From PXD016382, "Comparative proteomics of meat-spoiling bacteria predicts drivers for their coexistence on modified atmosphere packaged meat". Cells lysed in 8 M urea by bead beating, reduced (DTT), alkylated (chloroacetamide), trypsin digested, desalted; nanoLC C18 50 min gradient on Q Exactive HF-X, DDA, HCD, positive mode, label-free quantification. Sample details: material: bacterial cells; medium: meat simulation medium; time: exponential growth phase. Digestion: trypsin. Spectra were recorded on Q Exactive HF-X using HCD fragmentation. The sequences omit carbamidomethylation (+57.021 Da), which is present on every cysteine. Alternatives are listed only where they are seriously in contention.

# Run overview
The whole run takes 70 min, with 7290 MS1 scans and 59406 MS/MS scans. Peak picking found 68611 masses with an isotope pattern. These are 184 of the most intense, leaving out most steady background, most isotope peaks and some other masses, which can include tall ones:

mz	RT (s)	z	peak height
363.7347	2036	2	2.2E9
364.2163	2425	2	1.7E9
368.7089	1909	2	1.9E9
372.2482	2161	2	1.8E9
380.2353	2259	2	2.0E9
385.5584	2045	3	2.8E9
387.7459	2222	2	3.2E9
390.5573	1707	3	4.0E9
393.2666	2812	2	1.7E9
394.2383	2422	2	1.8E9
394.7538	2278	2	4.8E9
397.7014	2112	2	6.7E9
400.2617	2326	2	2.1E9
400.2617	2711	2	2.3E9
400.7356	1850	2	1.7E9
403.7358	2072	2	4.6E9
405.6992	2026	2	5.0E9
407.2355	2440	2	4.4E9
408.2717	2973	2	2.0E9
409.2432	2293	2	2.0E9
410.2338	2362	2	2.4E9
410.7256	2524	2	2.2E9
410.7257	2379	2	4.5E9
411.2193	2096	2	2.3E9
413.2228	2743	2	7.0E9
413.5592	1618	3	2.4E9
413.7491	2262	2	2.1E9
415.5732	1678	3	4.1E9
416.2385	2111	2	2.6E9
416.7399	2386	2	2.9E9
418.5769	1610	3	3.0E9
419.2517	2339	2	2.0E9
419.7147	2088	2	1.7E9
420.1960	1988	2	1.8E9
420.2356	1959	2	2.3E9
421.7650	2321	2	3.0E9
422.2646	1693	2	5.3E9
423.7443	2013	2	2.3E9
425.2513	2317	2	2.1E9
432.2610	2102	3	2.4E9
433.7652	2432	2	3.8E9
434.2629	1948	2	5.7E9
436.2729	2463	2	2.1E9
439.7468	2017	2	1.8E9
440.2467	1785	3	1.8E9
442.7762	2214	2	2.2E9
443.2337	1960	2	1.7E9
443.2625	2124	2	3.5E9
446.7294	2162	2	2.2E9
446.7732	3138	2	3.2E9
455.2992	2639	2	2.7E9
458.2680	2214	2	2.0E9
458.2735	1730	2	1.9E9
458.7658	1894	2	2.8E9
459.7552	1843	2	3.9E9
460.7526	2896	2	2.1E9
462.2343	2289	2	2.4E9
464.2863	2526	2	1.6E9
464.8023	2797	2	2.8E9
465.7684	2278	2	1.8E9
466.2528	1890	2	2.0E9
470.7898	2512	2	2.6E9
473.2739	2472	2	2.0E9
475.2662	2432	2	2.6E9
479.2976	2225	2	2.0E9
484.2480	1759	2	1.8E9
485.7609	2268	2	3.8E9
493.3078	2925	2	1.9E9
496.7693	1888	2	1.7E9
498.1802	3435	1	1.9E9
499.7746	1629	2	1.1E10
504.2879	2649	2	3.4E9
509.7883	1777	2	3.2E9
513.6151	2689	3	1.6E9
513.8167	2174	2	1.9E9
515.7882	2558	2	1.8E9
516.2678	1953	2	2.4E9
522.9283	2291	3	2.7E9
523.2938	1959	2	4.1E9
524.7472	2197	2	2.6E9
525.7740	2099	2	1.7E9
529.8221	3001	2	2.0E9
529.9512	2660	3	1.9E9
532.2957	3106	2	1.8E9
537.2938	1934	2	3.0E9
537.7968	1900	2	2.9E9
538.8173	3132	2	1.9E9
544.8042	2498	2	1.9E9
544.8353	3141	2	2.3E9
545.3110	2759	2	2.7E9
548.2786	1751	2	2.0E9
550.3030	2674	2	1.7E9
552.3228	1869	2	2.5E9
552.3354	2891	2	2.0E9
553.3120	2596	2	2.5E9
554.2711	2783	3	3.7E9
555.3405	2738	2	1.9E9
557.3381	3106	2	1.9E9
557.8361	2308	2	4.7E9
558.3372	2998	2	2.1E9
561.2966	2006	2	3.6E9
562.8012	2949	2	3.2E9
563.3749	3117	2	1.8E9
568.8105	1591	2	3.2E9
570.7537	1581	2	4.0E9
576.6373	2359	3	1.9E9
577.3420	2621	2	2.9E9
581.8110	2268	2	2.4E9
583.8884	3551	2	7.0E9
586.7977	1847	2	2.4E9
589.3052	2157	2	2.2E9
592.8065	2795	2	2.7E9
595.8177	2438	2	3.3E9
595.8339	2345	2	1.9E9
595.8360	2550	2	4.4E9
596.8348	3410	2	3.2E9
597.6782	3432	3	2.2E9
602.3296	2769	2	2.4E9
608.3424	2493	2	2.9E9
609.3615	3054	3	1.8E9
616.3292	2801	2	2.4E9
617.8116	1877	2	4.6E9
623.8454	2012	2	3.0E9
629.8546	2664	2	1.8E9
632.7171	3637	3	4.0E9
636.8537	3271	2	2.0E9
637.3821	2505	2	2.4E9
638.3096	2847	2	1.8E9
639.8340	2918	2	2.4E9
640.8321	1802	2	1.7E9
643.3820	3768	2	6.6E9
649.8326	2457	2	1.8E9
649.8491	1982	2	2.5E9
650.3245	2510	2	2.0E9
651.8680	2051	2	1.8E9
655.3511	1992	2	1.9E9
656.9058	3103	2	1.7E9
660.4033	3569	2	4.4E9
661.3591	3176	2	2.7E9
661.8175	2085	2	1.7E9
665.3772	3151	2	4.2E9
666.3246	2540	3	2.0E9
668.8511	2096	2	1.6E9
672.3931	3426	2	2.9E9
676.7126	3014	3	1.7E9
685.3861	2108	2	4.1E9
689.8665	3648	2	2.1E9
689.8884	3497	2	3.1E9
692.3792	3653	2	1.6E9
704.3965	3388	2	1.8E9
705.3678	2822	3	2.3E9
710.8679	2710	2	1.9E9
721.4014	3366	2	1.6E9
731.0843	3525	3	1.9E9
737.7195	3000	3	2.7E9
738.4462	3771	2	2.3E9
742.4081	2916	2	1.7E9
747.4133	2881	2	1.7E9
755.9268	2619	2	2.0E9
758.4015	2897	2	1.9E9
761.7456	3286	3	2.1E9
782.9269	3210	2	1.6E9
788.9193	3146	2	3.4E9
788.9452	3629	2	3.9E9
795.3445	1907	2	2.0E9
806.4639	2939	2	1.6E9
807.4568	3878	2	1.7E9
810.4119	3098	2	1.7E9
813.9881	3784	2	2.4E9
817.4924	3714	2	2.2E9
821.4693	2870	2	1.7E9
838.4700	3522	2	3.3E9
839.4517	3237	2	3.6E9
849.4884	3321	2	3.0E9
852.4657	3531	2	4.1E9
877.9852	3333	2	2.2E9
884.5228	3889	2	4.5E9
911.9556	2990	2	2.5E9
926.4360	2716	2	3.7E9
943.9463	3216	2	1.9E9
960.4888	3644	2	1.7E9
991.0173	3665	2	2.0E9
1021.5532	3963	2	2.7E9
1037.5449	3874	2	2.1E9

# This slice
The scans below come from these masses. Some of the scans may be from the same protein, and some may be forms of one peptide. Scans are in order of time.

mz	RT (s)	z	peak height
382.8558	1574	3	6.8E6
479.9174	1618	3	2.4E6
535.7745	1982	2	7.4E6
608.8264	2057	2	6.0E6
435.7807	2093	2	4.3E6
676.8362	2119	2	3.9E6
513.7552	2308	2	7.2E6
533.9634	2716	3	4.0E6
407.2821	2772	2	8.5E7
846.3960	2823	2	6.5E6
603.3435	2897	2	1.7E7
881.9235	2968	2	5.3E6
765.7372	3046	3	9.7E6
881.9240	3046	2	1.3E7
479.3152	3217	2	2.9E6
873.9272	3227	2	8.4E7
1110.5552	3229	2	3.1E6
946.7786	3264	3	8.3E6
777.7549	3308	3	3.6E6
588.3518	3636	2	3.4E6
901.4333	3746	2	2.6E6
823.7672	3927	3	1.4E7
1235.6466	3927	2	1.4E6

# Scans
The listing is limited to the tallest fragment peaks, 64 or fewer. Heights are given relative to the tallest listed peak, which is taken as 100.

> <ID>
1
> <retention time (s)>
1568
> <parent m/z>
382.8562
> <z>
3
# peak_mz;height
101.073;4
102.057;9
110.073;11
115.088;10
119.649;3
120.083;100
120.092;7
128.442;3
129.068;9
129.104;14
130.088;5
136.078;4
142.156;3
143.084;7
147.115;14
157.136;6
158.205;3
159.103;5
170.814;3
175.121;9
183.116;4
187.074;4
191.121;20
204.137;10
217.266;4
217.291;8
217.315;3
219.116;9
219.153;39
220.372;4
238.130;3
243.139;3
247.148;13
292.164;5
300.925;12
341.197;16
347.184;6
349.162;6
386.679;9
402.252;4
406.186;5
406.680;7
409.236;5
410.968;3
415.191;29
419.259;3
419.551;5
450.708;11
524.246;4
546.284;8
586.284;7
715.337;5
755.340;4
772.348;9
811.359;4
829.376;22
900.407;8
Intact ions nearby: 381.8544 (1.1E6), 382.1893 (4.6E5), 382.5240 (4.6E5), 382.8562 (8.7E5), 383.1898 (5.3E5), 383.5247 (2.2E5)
Ranked matches:
1) VFAGGENMHGK: secure
Protein: Peptidase T (pepT, A0A1D2LGF3)
Fragment ions: y1 147.115, y2 204.137, y3 341.197, y5 586.284, y6 715.337, y7 772.348, y7^2+ 386.679, y8 829.376, y8^2+ 415.191, y9 900.407, y9^2+ 450.708, y10^2+ 524.246, b2 247.148, y1-H2O 129.104, y1-NH3 130.088, y6-H2O^2+ 349.162, y8-H2O 811.359, y8-H2O^2+ 406.186, y8-NH3^2+ 406.680, a2 219.153, int(AG-CO) 101.073, int(AG) 129.068, int(GE) 187.074, int(FA-CO) 191.121, int(FA) 219.116, imm(E) 102.057, imm(H) 110.073, imm(F) 120.083

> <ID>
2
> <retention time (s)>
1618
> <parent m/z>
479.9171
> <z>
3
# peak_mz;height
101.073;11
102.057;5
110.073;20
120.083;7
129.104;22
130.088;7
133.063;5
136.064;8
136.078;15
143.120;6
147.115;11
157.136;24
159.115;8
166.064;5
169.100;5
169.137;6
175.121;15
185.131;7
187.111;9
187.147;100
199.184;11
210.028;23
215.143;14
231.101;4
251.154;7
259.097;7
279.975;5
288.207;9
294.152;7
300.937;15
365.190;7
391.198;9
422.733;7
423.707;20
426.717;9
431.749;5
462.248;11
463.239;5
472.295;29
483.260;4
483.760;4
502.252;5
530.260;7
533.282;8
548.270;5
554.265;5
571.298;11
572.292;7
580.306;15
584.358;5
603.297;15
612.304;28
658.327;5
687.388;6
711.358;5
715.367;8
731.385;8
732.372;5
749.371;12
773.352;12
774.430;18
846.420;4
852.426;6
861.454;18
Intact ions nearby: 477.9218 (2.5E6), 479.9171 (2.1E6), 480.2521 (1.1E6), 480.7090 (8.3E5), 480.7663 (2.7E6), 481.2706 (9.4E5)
Ranked matches:
1) TIEEIHNVHAM(+15.99)K: secure
Protein: NAD(P)-dependent oxidoreductase (CNY62_07880, A0A1D2LES7)
Fragment ions: y1 147.115, y2 294.152, y3 365.190, y4 502.252, y6 715.367, y7 852.426, y7^2+ 426.717, y8^2+ 483.260, y10^2+ 612.304, b2 215.143, y1-H2O 129.104, y1-NH3 130.088, y10-CH4SO^2+ 580.306, y10-H2O^2+ 603.297, a2 187.147, imm(E) 102.057, imm(H) 110.073, y8^2+ isotope 483.760

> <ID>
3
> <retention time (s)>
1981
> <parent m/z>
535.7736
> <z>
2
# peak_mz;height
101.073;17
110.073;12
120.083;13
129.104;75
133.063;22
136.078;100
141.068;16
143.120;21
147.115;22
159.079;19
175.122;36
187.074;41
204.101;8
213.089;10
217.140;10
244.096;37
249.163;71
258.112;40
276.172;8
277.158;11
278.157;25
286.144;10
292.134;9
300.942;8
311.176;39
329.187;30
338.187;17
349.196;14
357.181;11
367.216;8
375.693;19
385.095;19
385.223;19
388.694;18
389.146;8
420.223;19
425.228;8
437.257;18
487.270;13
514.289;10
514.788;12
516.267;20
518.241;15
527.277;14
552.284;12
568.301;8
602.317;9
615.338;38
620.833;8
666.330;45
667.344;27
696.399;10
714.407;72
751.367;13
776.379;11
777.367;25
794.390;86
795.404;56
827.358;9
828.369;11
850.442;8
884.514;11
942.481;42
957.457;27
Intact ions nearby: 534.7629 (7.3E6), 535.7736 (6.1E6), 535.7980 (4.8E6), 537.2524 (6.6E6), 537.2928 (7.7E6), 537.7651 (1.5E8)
Ranked matches:
1) LYQNDVYR: secure
Protein: Insulinase family protein (BTBSAS_30147, A0A1D2LKA1)
Fragment ions: y1 175.122, y2 338.187, y3 437.257, y4 552.284, y5 666.330, y6 794.390, y7 957.457, b2 277.158, y6-H2O 776.379, y6-NH3 777.367, y6-H2O^2+ 388.694, a2 249.163, imm(Q) 101.073, imm(Y) 136.078

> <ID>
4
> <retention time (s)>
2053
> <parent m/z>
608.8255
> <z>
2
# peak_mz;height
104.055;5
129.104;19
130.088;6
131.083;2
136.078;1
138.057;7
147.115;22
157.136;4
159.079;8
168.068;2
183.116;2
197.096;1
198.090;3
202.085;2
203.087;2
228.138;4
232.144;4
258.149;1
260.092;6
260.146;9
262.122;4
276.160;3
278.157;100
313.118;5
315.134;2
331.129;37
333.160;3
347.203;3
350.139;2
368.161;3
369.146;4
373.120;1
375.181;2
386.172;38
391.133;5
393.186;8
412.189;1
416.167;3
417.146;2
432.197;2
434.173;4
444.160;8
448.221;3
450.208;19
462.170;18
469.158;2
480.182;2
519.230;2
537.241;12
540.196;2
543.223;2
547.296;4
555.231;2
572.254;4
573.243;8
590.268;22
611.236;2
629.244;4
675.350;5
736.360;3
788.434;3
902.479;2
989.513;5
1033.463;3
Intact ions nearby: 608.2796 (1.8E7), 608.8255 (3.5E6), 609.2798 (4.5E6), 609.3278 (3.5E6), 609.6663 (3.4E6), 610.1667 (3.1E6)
Ranked matches:
1) LNSNLQVTDGR: probable
Protein: WxL domain-containing protein (CNY62_07770, A0A1D2KBM1)
Fragment ions: y2 232.144, y4 448.221, y5 547.296, y6 675.350, y7 788.434, y8 902.479, y9 989.513, b2 228.138, b4-NH3 412.189

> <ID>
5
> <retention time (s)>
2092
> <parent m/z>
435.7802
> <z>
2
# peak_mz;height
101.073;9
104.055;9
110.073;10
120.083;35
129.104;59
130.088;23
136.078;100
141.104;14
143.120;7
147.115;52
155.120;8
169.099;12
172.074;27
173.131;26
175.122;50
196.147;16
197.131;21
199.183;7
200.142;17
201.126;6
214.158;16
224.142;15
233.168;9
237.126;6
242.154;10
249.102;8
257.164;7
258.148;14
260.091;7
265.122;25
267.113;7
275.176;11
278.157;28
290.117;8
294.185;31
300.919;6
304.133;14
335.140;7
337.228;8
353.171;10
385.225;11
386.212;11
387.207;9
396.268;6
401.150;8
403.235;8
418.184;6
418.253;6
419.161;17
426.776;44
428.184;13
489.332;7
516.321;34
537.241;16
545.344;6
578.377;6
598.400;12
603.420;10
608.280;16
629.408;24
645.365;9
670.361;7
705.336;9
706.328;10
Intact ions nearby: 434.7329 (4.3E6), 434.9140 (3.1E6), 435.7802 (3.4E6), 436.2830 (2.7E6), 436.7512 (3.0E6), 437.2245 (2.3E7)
Ranked matches:
1) QLILQQK: secure
Protein: AraC family transcriptional regulator (CNY62_07665, A0A1D2KBL3)
Fragment ions: y1 147.115, y2 275.176, y3 403.235, y4 516.321, y5 629.408, b2 242.154, y1-H2O 129.104, y1-NH3 130.088, y2-H2O 257.164, y2-NH3 258.148, y3-H2O 385.225, y3-NH3 386.212, b2-H2O 224.142, b3-H2O 337.228, b5-H2O 578.377, a1 101.073, a2 214.158, precursor-H2O^2+ 426.776
Probable second peptide in the scan: KVVISAPASGDMK, 3+, precursor 434.91. Ions: y2 278.157, y5 537.241, b6 598.400, y6 608.280, y7 705.336

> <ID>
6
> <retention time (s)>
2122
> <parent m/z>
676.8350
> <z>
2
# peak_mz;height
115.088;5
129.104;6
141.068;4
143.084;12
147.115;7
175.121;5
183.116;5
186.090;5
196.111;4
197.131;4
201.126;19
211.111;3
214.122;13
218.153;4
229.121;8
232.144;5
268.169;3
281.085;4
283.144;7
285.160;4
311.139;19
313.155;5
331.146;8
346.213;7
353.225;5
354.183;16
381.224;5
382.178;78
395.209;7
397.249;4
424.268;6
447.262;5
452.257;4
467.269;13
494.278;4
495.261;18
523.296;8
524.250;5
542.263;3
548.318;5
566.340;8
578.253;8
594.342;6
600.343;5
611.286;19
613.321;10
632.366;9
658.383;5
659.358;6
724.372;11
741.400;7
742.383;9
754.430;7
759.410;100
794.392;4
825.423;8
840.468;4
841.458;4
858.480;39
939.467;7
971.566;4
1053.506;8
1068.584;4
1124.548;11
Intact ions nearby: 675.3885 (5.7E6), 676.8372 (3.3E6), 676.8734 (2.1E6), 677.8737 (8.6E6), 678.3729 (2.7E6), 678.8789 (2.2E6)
Ranked matches:
1) EVANNTLSEYGR: secure
Protein: NAD(P)-dependent oxidoreductase (CNY62_07880, A0A1D2LES7)
Fragment ions: y1 175.121, y2 232.144, y3 395.209, y4 524.250, y5 611.286, y6 724.372, y7 825.423, y8 939.467, y9 1053.506, y10 1124.548, b2 229.121, b7 742.383, b2-H2O 211.111, a2 201.126

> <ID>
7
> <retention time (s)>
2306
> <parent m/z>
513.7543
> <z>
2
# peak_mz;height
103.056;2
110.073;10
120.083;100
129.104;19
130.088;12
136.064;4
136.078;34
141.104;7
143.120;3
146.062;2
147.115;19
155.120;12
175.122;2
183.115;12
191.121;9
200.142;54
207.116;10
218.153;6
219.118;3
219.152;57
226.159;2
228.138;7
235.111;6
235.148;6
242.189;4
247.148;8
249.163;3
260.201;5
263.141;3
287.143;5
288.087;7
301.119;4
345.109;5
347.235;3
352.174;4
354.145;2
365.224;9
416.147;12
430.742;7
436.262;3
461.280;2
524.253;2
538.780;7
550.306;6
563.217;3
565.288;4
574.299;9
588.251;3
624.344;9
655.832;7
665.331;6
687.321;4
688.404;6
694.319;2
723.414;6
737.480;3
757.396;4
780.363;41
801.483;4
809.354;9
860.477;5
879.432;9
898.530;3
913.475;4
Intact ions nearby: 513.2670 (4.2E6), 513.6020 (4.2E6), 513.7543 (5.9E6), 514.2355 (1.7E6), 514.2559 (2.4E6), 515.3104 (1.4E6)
Ranked matches:
1) FVDDNAFAK: secure
Protein: Regulatory protein RecX (recX, A0A1D2LFK7)
Fragment ions: y1 147.115, y2 218.153, y3 365.224, y4 436.262, y5 550.306, y6 665.331, y7 780.363, y8 879.432, b2 247.148, b7 809.354, y1-H2O 129.104, y1-NH3 130.088, y2-H2O 200.142, a2 219.152, int(DNA) 301.119, int(DDN) 345.109, int(DDNA) 416.147, imm(F) 120.083
Probable second peptide in the scan: NIYASEHVYNSIK, 3+, precursor 513.27. Ions: b2 228.138, y2 260.201, y3 347.235, y4 461.280, y5 624.344, y6 723.414, y7 860.477

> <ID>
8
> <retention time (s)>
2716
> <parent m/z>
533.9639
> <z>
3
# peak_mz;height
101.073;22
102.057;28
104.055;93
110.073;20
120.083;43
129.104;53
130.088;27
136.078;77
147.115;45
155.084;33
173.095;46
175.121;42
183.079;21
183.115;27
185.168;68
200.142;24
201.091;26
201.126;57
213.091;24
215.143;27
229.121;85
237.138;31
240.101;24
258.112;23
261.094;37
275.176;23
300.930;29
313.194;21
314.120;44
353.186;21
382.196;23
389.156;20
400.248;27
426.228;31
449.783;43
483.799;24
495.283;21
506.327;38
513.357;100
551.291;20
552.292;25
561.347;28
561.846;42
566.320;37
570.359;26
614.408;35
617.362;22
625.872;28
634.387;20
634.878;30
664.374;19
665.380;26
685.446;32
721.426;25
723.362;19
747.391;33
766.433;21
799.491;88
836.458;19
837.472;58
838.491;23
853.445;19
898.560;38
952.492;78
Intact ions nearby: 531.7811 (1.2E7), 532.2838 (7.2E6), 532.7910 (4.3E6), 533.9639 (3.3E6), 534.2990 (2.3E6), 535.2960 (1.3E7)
Ranked matches:
1) EAMEQLVNATPLKR: secure
Protein: NAD(P)-dependent oxidoreductase (CNY62_07880, A0A1D2LES7)
Fragment ions: y1 175.121, y4 513.357, y5 614.408, y6 685.446, y7 799.491, y7^2+ 400.248, y8 898.560, y8^2+ 449.783, y9^2+ 506.327, y10^2+ 570.359, y11^2+ 634.878, b2 201.091, y3-NH3^2+ 200.142, y10-H2O^2+ 561.347, y10-NH3^2+ 561.846, y11-H2O^2+ 625.872, b2-H2O 183.079, b3-H2O 314.120, a1 102.057, a2 173.095, int(MEQ) 389.156, imm(Q) 101.073, imm(M) 104.055

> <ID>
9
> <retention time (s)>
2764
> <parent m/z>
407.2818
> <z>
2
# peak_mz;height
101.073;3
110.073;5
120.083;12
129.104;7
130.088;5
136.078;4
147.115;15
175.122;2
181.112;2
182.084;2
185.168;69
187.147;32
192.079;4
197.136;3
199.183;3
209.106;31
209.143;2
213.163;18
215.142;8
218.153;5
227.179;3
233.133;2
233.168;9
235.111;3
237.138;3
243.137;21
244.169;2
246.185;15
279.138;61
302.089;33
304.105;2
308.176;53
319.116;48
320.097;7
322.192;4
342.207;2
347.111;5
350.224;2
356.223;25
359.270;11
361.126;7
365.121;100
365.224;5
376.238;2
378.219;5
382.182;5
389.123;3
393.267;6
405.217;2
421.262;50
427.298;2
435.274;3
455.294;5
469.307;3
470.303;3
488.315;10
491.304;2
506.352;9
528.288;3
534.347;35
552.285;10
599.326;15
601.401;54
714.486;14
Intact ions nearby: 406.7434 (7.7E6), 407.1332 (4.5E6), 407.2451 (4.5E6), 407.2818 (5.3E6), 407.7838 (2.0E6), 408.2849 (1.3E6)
Ranked matches:
1) VIIEIVK: uncertain
2) VIIELVK: uncertain
Mass alone cannot separate the I and L versions.
Protein: Peptidase T (pepT, A0A1D2LGF3)
Fragment ions (first sequence): y1 147.115, y2 246.185, y3 359.270, y4 488.315, y5 601.401, y6 714.486, b2 213.163, b4 455.294, y1-H2O 129.104, y1-NH3 130.088, y4-H2O 470.303, a2 185.168, a4 427.298, int(EIV) 342.207, int(IIE) 356.223, int(IIEI) 469.307

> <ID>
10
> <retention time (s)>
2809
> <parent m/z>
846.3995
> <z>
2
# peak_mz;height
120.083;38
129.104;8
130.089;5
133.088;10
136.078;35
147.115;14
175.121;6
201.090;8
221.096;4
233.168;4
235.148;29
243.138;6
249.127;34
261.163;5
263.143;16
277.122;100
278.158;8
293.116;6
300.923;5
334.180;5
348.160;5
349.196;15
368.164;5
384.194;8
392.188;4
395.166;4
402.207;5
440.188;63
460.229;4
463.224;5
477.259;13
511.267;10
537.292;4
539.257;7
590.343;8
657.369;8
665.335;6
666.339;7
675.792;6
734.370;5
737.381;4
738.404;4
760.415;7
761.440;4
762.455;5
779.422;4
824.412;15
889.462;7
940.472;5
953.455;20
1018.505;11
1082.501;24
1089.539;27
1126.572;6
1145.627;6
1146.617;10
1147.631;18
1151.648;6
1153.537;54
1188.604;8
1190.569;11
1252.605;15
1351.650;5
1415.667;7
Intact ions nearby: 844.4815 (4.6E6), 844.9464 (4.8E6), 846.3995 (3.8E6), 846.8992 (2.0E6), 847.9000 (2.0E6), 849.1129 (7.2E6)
Ranked matches:
1) FEYVAEESM(+15.99)IQAMK: secure
Protein: Peptidase T (pepT, A0A1D2LGF3)
Fragment ions: y1 147.115, y2 278.158, y3 349.196, y4 477.259, y5 590.343, y6 737.381, y7 824.412, y8 953.455, y9 1082.501, y10 1153.537, y11 1252.605, y12 1415.667, b2 277.122, b3 440.188, b4 539.257, y1-H2O 129.104, y1-NH3 130.089, y4-NH3 460.229, y7-CH4SO 760.415, y8-CH4SO 889.462, y9-CH4SO 1018.505, y10-CH4SO 1089.539, y11-CH4SO 1188.604, a2 249.127, int(AE) 201.090, int(YV-CO) 235.148, int(YV) 263.143, int(EY) 293.116, int(YVA) 334.180, int(EYV) 392.188, int(EYVA) 463.224, imm(F) 120.083, imm(Y) 136.078

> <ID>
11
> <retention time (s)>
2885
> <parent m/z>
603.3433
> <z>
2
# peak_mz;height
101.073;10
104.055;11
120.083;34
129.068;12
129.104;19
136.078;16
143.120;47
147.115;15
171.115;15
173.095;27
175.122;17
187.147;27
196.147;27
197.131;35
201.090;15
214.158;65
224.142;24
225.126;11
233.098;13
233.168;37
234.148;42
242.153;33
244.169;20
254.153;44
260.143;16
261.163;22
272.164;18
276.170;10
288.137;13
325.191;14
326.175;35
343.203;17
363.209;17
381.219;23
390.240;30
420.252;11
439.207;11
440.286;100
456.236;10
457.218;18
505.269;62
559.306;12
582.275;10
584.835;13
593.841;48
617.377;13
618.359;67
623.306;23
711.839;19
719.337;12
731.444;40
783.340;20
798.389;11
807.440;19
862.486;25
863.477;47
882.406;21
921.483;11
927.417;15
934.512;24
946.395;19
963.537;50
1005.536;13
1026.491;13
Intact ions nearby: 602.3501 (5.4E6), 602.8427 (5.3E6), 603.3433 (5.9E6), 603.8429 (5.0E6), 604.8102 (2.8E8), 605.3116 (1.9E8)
Ranked matches:
1) GTLAGWTVSVSK: probable
2) GLTAGWTVSVSK: outside chance
These differ by one swap of neighbours.
Protein: WxL domain-containing protein (CNY62_07770, A0A1D2KBM1)
Fragment ions (first sequence): y1 147.115, y2 234.148, y4 420.252, y8 863.477, y9 934.512, b3 272.164, b4 343.203, y1-H2O 129.104, b3-H2O 254.153, b4-H2O 325.191, a3 244.169

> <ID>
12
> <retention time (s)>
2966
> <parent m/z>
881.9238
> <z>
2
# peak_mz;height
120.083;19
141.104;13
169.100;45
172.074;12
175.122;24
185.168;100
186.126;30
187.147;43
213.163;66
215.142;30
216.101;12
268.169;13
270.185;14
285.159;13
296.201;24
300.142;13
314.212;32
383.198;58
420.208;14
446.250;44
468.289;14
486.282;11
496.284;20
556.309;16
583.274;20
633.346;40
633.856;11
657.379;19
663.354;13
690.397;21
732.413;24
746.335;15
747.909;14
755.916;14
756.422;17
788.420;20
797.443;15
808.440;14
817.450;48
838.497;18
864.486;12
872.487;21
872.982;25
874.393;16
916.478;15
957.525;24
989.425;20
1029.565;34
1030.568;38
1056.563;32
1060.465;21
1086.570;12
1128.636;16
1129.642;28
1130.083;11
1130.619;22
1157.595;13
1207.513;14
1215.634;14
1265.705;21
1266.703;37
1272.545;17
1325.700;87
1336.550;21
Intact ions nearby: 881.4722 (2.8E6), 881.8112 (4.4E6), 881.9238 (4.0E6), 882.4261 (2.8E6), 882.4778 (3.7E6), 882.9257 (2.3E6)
Ranked matches:
1) VITIEM(+15.99)ADQYYNMR: secure
Protein: Peptidase T (pepT, A0A1D2LGF3)
Fragment ions: y1 175.122, y3 420.208, y4 583.274, y5 746.335, y6 874.393, y7 989.425, y8 1060.465, y9 1207.513, y10 1336.550, b2 213.163, b3 314.212, y10-CH4SO 1272.545, b3-H2O 296.201, a2 185.168

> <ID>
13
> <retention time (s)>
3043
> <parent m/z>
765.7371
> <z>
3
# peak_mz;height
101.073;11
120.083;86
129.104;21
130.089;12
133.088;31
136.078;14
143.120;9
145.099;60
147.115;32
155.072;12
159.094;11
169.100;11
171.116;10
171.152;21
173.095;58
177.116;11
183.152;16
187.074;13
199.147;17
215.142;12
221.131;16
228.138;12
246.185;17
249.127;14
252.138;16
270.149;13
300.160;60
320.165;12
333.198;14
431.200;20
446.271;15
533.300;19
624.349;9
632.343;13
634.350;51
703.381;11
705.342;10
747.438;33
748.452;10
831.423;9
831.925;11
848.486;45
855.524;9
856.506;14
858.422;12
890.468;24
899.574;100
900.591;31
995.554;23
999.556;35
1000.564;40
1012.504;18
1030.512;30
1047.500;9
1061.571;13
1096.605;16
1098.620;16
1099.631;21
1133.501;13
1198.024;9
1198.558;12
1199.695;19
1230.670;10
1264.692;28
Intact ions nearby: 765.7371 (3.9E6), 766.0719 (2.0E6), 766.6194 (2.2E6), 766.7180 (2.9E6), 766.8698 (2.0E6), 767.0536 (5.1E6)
Ranked matches:
1) TAFTNSGHTLPATFTLTSAEVK selected as M+1: secure
Protein: WxL domain-containing protein (CNY62_07770, A0A1D2KBM1)
Fragment ions: y1 147.115, y2 246.185, y4 446.271, y5 533.300, y6 634.350, y7 747.438, y8 848.486, y9 995.554, y10 1096.605, y12 1264.692, b2 173.095, b3 320.165, b10 1030.512, y1-H2O 129.104, y1-NH3 130.089, b10-H2O 1012.504, a2 145.099, int(PAT-H2O) 252.138, int(PAT) 270.149, int(AEV) 300.160, imm(F) 120.083

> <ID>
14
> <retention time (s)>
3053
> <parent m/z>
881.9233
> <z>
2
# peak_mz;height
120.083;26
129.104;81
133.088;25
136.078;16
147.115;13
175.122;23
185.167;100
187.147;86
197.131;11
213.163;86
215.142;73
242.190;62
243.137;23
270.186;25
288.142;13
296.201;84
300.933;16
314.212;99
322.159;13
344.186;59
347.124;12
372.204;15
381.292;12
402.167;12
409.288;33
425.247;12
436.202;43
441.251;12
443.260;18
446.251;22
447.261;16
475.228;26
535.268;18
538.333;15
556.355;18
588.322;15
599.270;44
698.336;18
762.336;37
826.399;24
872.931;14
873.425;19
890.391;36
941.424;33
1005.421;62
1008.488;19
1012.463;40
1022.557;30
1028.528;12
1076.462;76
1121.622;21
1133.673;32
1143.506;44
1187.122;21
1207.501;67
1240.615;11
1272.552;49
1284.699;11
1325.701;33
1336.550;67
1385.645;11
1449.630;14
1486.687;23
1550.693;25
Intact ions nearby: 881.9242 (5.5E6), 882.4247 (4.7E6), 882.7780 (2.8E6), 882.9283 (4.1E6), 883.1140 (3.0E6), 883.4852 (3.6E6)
Same precursor as scan 12. A modification may sit on another residue here, which would move the fragments between the two sites. The peaks in common include scan 12's b2, b3, y1, y9 and y10.
Ranked matches:
1) VITIEMADQYYNM(+15.99)R: secure
Protein: Peptidase T (pepT, A0A1D2LGF3)
Fragment ions: y1 175.122, y2 322.159, y3 436.202, y4 599.270, y5 762.336, y6 890.391, y7 1005.421, y8 1076.462, y9 1207.501, y10 1336.550, y11 1449.630, y12 1550.693, b2 213.163, b3 314.212, y3-CH4SO 372.204, y4-CH4SO 535.268, y5-CH4SO 698.336, y6-CH4SO 826.399, y7-CH4SO 941.424, y8-CH4SO 1012.463, y9-CH4SO 1143.506, y10-CH4SO 1272.552, y12-CH4SO 1486.687, b3-H2O 296.201, b4-H2O 409.288, b5-H2O 538.333, a2 185.167, int(IT-CO) 187.147, int(IT-H2O) 197.131, int(IT) 215.142, int(IE) 243.137, int(TIE) 344.186, int(TIEM) 475.228, imm(Y) 136.078

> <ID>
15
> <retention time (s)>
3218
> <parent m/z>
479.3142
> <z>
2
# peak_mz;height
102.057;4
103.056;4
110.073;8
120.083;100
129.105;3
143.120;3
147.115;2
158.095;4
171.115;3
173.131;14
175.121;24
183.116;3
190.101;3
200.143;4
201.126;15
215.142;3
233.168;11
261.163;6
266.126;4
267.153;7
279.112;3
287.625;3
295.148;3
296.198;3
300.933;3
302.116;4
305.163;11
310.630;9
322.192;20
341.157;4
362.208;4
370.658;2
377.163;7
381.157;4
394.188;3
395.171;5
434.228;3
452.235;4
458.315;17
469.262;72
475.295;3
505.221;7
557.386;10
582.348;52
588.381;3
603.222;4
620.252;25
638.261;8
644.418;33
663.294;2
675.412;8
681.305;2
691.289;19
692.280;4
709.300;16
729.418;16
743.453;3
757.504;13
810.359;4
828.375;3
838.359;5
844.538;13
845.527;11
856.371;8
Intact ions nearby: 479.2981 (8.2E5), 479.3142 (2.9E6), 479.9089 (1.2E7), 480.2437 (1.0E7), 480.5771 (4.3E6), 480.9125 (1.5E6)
Ranked matches:
1) LSISVGLIR: secure
Protein: ABC transporter domain-containing protein (BTBSAS_90047, A0A2X0QRL2)
Fragment ions: y1 175.121, y4 458.315, y5 557.386, y6 644.418, y7 757.504, y8 844.538, b2 201.126, y1-NH3 158.095, b2-H2O 183.116, b3-H2O 296.198, a2 173.131
Probable second peptide in the scan: EQHQDAFLFFR, 3+, precursor 479.91. Ions: y2 322.192, b3 395.171, y3 469.262, y4 582.348, b5 638.261, b6 709.300, y5 729.418, b7 856.371

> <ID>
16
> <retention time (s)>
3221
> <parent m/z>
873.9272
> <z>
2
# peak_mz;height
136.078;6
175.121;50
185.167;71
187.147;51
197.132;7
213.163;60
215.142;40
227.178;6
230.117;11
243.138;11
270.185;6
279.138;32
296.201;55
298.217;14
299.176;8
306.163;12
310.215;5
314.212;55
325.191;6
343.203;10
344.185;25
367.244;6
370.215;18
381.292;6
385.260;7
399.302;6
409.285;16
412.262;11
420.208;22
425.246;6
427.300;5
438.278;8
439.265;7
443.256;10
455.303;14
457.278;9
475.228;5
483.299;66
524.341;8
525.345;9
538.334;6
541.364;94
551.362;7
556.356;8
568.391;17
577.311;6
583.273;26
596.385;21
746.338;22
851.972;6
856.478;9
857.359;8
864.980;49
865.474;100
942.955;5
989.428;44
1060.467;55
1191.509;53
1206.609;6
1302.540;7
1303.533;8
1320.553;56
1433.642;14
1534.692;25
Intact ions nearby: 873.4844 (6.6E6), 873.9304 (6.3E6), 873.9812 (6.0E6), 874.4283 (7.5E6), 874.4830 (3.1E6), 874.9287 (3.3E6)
Against scan 14, the neutral mass is about 15.99 Da lighter. Recurring here: that scan's b2, b3 and y1. Moved by the same mass: that scan's y2 to 306.163, y3 to 420.208, y4 to 583.273, y5 to 746.338, y7 to 989.428.
Ranked matches:
1) VITIEMADQYYNMR: secure
Protein: Peptidase T (pepT, A0A1D2LGF3)
Fragment ions: y1 175.121, y2 306.163, y3 420.208, y4 583.273, y5 746.338, y7 989.428, y8 1060.467, y9 1191.509, y10 1320.553, y11 1433.642, y12 1534.692, b2 213.163, b3 314.212, b4 427.300, y10-H2O 1302.540, y10-NH3 1303.533, b3-H2O 296.201, b4-H2O 409.285, b5-H2O 538.334, a2 185.167, a4 399.302, int(IT-CO) 187.147, int(IT-H2O) 197.132, int(IT) 215.142, int(IE) 243.138, int(TIE) 344.185, int(TIEM) 475.228, imm(Y) 136.078

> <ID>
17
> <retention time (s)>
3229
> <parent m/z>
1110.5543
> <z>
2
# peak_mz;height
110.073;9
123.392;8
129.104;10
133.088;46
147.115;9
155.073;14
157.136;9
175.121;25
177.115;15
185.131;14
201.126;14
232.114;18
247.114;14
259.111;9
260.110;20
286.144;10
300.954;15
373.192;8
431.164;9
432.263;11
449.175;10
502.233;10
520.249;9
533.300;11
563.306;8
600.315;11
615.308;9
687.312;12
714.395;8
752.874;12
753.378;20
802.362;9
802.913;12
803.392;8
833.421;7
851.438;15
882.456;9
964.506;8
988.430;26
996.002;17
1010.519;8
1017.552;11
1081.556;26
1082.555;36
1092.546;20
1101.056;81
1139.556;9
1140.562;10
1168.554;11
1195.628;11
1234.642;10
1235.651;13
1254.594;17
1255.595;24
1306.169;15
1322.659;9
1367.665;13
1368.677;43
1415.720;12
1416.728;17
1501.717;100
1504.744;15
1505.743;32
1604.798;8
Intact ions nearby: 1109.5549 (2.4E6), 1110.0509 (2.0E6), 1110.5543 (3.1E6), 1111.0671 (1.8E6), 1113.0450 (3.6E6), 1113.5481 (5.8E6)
Ranked matches:
1) EVGLTDVHLDEN(+0.98)GYLMGTVR selected as M+1: favoured
2) EVGLTDVHLDENGYLMGTVR selected as M+2: outside chance
Either deamidation, or the instrument picked a heavier isotope.
Protein: Peptidase T (pepT, A0A1D2LGF3)
Fragment ions (first sequence): y1 175.121, y4 432.263, y5 563.306, y10 1140.562, y12 1368.677, y14 1604.798, y18^2+ 996.002, b3 286.144, b6 615.308, b8 851.438, b8-H2O 833.421, a2 201.126, precursor-H2O^2+ 1101.056, imm(H) 110.073

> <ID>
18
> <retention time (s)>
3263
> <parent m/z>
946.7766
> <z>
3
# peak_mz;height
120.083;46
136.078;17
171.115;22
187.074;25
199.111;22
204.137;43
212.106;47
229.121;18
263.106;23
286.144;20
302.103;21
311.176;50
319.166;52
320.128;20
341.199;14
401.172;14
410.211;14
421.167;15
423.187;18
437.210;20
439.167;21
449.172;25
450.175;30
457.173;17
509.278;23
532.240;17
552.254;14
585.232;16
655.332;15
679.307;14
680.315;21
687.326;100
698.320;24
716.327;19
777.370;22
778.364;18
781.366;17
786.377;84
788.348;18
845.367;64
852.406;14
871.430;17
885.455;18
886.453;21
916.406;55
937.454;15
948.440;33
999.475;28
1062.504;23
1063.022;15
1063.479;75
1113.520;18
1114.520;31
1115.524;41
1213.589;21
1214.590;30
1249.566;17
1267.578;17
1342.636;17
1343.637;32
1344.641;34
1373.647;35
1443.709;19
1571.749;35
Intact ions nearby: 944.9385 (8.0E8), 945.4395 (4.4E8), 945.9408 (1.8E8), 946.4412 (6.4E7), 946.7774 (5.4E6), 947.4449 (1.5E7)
Ranked matches:
1) GGTDGSQLSYMGLPTPNVFAGGENM(+15.99)HGK: probable
Protein: Peptidase T (pepT, A0A1D2LGF3)
Fragment ions: y2 204.137, y3 341.199, y7 788.348, y8 845.367, y8^2+ 423.187, y9 916.406, y10 1063.479, y10^2+ 532.240, y13 1373.647, y13^2+ 687.326, y15 1571.749, y15^2+ 786.377, y17^2+ 871.430, b8 716.327, b13 1267.578, y8-CH4SO 781.366, y9-CH4SO 852.406, y10-CH4SO 999.475, y15-H2O^2+ 777.370, b6-H2O 457.173, b7-H2O 585.232, b8-H2O 698.320, b13-H2O 1249.566, int(GL) 171.115, int(GE) 187.074, int(PT) 199.111, int(PN) 212.106, int(PNV) 311.176, int(PTPN) 410.211, int(SYMG) 439.167, int(PTPNV) 509.278, imm(F) 120.083, imm(Y) 136.078

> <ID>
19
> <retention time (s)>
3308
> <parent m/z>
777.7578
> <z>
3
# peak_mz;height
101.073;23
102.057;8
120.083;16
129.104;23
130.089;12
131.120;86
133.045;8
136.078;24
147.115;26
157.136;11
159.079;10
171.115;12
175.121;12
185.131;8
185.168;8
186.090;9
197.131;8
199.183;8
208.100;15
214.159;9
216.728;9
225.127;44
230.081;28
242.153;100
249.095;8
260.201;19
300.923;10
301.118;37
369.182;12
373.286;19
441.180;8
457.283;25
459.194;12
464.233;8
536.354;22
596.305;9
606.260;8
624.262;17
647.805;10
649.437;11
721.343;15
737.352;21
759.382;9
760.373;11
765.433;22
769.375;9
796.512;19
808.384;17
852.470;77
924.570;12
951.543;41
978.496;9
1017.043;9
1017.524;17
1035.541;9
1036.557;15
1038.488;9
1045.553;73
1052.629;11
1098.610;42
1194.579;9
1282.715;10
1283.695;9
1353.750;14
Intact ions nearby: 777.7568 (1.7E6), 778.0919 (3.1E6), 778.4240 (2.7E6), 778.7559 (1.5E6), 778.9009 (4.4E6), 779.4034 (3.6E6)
Ranked matches:
1) LQPTQHCIATEQQFLYLIK: secure
Protein: AraC family transcriptional regulator (CNY62_07665, A0A1D2KBL3)
Fragment ions: y1 147.115, y2 260.201, y3 373.286, y4 536.354, y5 649.437, y6 796.512, y7 924.570, y8 1052.629, y10 1282.715, y11 1353.750, y17^2+ 1045.553, b2 242.153, b8 978.496, y1-H2O 129.104, y1-NH3 130.089, y17-H2O^2+ 1036.557, b2-NH3 225.127, a2 214.159, int(PTQH) 464.233, int(PTQHC) 624.262, int(PTQHCI) 737.352, imm(Q) 101.073, imm(E) 102.057, imm(F) 120.083, imm(C(cam)) 133.045, imm(Y) 136.078

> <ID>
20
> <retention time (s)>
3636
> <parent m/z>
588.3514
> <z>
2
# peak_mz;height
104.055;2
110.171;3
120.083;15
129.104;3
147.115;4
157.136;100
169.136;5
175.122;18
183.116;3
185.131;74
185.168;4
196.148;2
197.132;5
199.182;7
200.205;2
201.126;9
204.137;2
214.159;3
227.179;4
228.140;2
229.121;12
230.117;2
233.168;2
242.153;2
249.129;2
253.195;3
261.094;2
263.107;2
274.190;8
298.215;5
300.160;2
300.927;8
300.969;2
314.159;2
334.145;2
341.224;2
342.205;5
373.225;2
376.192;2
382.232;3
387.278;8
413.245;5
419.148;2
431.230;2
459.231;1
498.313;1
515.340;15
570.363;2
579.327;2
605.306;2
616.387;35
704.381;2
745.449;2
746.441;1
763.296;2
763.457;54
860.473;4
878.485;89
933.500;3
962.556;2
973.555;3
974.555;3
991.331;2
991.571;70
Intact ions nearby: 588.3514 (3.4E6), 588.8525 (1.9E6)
Ranked matches:
1) ALLDFTQLVR: secure
Protein: AraC family transcriptional regulator (CNY62_07665, A0A1D2KBL3)
Fragment ions: y1 175.122, y2 274.190, y3 387.278, y4 515.340, y5 616.387, y6 763.457, y6^2+ 382.232, y7 878.485, y8 991.571, b2 185.131, b3 298.215, b4 413.245, y4-NH3 498.313, y6-H2O 745.449, y6-H2O^2+ 373.225, y7-H2O 860.473, y7-NH3^2+ 431.230, y8-H2O 973.555, a2 157.136, int(LL-CO) 199.182, int(LD-CO) 201.126, int(QL-CO) 214.159, int(LL) 227.179, int(LD) 229.121, int(TQ) 230.117, int(QL) 242.153, int(FT) 249.129, int(DF) 263.107, int(QLV) 341.224, int(LLD) 342.205, int(LDF) 376.192, imm(F) 120.083, y8-H2O isotope 974.555

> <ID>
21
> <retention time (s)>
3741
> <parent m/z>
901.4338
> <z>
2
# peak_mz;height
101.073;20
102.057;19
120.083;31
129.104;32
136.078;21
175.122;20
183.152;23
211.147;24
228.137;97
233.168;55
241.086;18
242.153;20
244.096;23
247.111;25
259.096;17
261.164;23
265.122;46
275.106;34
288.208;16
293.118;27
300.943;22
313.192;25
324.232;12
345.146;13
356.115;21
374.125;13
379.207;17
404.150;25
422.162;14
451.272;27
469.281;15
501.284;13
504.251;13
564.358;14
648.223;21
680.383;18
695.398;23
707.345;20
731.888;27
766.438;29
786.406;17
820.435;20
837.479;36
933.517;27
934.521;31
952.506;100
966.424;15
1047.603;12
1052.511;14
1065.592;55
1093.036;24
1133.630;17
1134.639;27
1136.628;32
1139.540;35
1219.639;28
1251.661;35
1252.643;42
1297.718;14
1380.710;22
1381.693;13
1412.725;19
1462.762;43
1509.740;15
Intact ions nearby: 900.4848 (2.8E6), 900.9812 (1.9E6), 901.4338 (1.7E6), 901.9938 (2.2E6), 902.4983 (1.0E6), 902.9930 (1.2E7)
Ranked matches:
1) EYEEDAIDAAMLYLR: secure
Protein: Regulatory protein RecX (recX, A0A1D2LFK7)
Fragment ions: y1 175.122, y2 288.208, y3 451.272, y4 564.358, y5 695.398, y6 766.438, y7 837.479, y8 952.506, y9 1065.592, y10 1136.628, y11 1251.661, y12 1380.710, y13 1509.740, b2 293.118, b3 422.162, b2-H2O 275.106, b3-H2O 404.150, b5-H2O 648.223, a1 102.057, a2 265.122, int(EED-H2O) 356.115, int(EED) 374.125, imm(Y) 136.078
Probable second peptide in the scan: FIQDYSILINDVMTK, 2+, precursor 900.48. Ions: b2 261.164, y3 379.207, b4 504.251, y6 707.345, y7 820.435, y8 933.517

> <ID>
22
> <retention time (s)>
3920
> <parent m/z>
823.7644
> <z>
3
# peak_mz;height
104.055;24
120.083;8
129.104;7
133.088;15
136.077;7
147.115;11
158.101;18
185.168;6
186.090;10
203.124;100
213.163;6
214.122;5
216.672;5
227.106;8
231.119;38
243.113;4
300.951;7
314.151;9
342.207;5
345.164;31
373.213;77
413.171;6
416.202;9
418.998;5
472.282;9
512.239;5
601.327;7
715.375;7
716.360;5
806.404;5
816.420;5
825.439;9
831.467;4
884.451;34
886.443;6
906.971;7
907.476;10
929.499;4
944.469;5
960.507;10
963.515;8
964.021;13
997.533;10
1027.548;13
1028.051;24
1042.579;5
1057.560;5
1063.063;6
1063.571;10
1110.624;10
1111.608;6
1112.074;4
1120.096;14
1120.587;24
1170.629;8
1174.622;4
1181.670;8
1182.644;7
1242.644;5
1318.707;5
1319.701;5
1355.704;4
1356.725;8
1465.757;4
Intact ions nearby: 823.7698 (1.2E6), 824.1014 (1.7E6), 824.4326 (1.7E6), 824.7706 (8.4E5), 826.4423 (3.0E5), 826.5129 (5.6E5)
Ranked matches:
1) MVNAGALFAEFHALLPADEVPEK: secure
Protein: Peptidase T (pepT, A0A1D2LGF3)
Fragment ions: y1 147.115, y3 373.213, y4 472.282, y5 601.327, y6 716.360, y8 884.451, y9 997.533, y10 1110.624, y11 1181.670, y12 1318.707, y16^2+ 906.971, y17^2+ 963.515, y19^2+ 1027.548, y20^2+ 1063.063, y21^2+ 1120.096, b2 231.119, b3 345.164, b4 416.202, y1-H2O 129.104, a2 203.124, int(NA) 186.090, int(VN) 214.122, int(PE) 227.106, int(NAG) 243.113, int(NAGA) 314.151, int(PADE) 413.171, int(PADEV) 512.239, imm(M) 104.055, imm(F) 120.083, y16^2+ isotope 907.476, y17^2+ isotope 964.021, y19^2+ isotope 1028.051, y20^2+ isotope 1063.571, y12 isotope 1319.701

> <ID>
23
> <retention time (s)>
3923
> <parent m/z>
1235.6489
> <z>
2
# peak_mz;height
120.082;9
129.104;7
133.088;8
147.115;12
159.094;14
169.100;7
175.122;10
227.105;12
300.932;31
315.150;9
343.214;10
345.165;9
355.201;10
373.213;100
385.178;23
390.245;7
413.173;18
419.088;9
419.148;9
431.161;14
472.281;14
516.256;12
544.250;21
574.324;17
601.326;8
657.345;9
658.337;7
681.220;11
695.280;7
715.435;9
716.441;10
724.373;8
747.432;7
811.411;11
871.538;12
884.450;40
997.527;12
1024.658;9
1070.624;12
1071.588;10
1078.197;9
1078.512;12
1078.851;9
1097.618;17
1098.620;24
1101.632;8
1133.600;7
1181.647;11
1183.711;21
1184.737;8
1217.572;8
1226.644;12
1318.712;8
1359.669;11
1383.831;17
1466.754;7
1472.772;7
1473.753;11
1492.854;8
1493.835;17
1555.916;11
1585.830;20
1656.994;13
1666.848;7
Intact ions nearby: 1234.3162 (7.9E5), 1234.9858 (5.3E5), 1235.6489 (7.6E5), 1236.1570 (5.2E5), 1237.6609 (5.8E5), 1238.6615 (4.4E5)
Ranked matches:
1) MVNAGALFAEFHALLPADEVPEK selected as M+1: secure
Protein: Peptidase T (pepT, A0A1D2LGF3)
Fragment ions: y1 147.115, y3 373.213, y4 472.281, y5 601.326, y8 884.450, y9 997.527, y11 1181.647, y12 1318.712, b3 345.165, b6 544.250, b7 657.345, b13 1359.669, b14 1472.772, b15 1585.830, y1-H2O 129.104, y3-H2O 355.201, y13-H2O^2+ 724.373, precursor-NH3^2+ 1226.644, int(PADE) 413.173, imm(F) 120.082

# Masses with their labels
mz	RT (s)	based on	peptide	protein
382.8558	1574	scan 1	VFAGGENMHGK	pepT
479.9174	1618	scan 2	TIEEIHNVHAM(+15.99)K	NAD(P)-dependent oxidoreductase (A0A1D2LES7)
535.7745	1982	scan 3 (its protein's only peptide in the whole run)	LYQNDVYR	Insulinase family protein (A0A1D2LKA1) (rests on one peptide)
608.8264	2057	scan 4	LNSNLQVTDGR	WxL domain-containing protein (A0A1D2KBM1)
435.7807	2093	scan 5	QLILQQK	AraC family transcriptional regulator (A0A1D2KBL3)
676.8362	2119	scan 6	EVANNTLSEYGR	NAD(P)-dependent oxidoreductase (A0A1D2LES7)
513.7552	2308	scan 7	FVDDNAFAK	recX
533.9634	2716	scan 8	EAMEQLVNATPLKR	NAD(P)-dependent oxidoreductase (A0A1D2LES7)
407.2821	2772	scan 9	VIIEIVK (I or L uncertain)	pepT
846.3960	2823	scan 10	FEYVAEESM(+15.99)IQAMK	pepT
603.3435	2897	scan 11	GTLAGWTVSVSK	WxL domain-containing protein (A0A1D2KBM1)
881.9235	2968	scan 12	VITIEM(+15.99)ADQYYNMR	pepT
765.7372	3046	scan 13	TAFTNSGHTLPATFTLTSAEVK selected as M+1	WxL domain-containing protein (A0A1D2KBM1)
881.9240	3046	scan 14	VITIEMADQYYNM(+15.99)R	pepT
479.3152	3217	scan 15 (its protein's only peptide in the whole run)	LSISVGLIR	ABC transporter domain-containing protein (A0A2X0QRL2) (rests on one peptide)
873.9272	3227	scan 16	VITIEMADQYYNMR	pepT
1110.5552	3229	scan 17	EVGLTDVHLDEN(+0.98)GYLMGTVR selected as M+1 (uncertain)	pepT
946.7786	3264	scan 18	GGTDGSQLSYMGLPTPNVFAGGENM(+15.99)HGK	pepT
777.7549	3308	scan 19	LQPTQHCIATEQQFLYLIK	AraC family transcriptional regulator (A0A1D2KBL3)
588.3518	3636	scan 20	ALLDFTQLVR	AraC family transcriptional regulator (A0A1D2KBL3)
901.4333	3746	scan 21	EYEEDAIDAAMLYLR	recX
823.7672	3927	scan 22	MVNAGALFAEFHALLPADEVPEK	pepT
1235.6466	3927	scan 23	MVNAGALFAEFHALLPADEVPEK selected as M+1	pepT

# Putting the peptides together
- Scans 1, 9, 10, 12, 14, 16, 17, 18, 22 and 23: 7 peptides of Peptidase T (pepT, A0A1D2LGF3). These scans cover residues 45-64, 232-254, 310-323 and 354-402 of its 406 residues.
- Scans 2, 6 and 8: 3 peptides of NAD(P)-dependent oxidoreductase (CNY62_07880, A0A1D2LES7). These scans cover residues 45-56, 67-78 and 195-208 of its 244 residues.
- Scans 4, 11 and 13: 3 peptides of WxL domain-containing protein (CNY62_07770, A0A1D2KBM1). These scans cover residues 104-148 of its 226 residues.
- Scans 5, 19 and 20: 3 peptides of AraC family transcriptional regulator (CNY62_07665, A0A1D2KBL3). These scans cover residues 174-192, 278-287 and 355-361 of its 401 residues.
- Scans 7 and 21: 2 peptides of Regulatory protein RecX (recX, A0A1D2LFK7). These scans cover residues 96-110 and 114-122 of its 272 residues.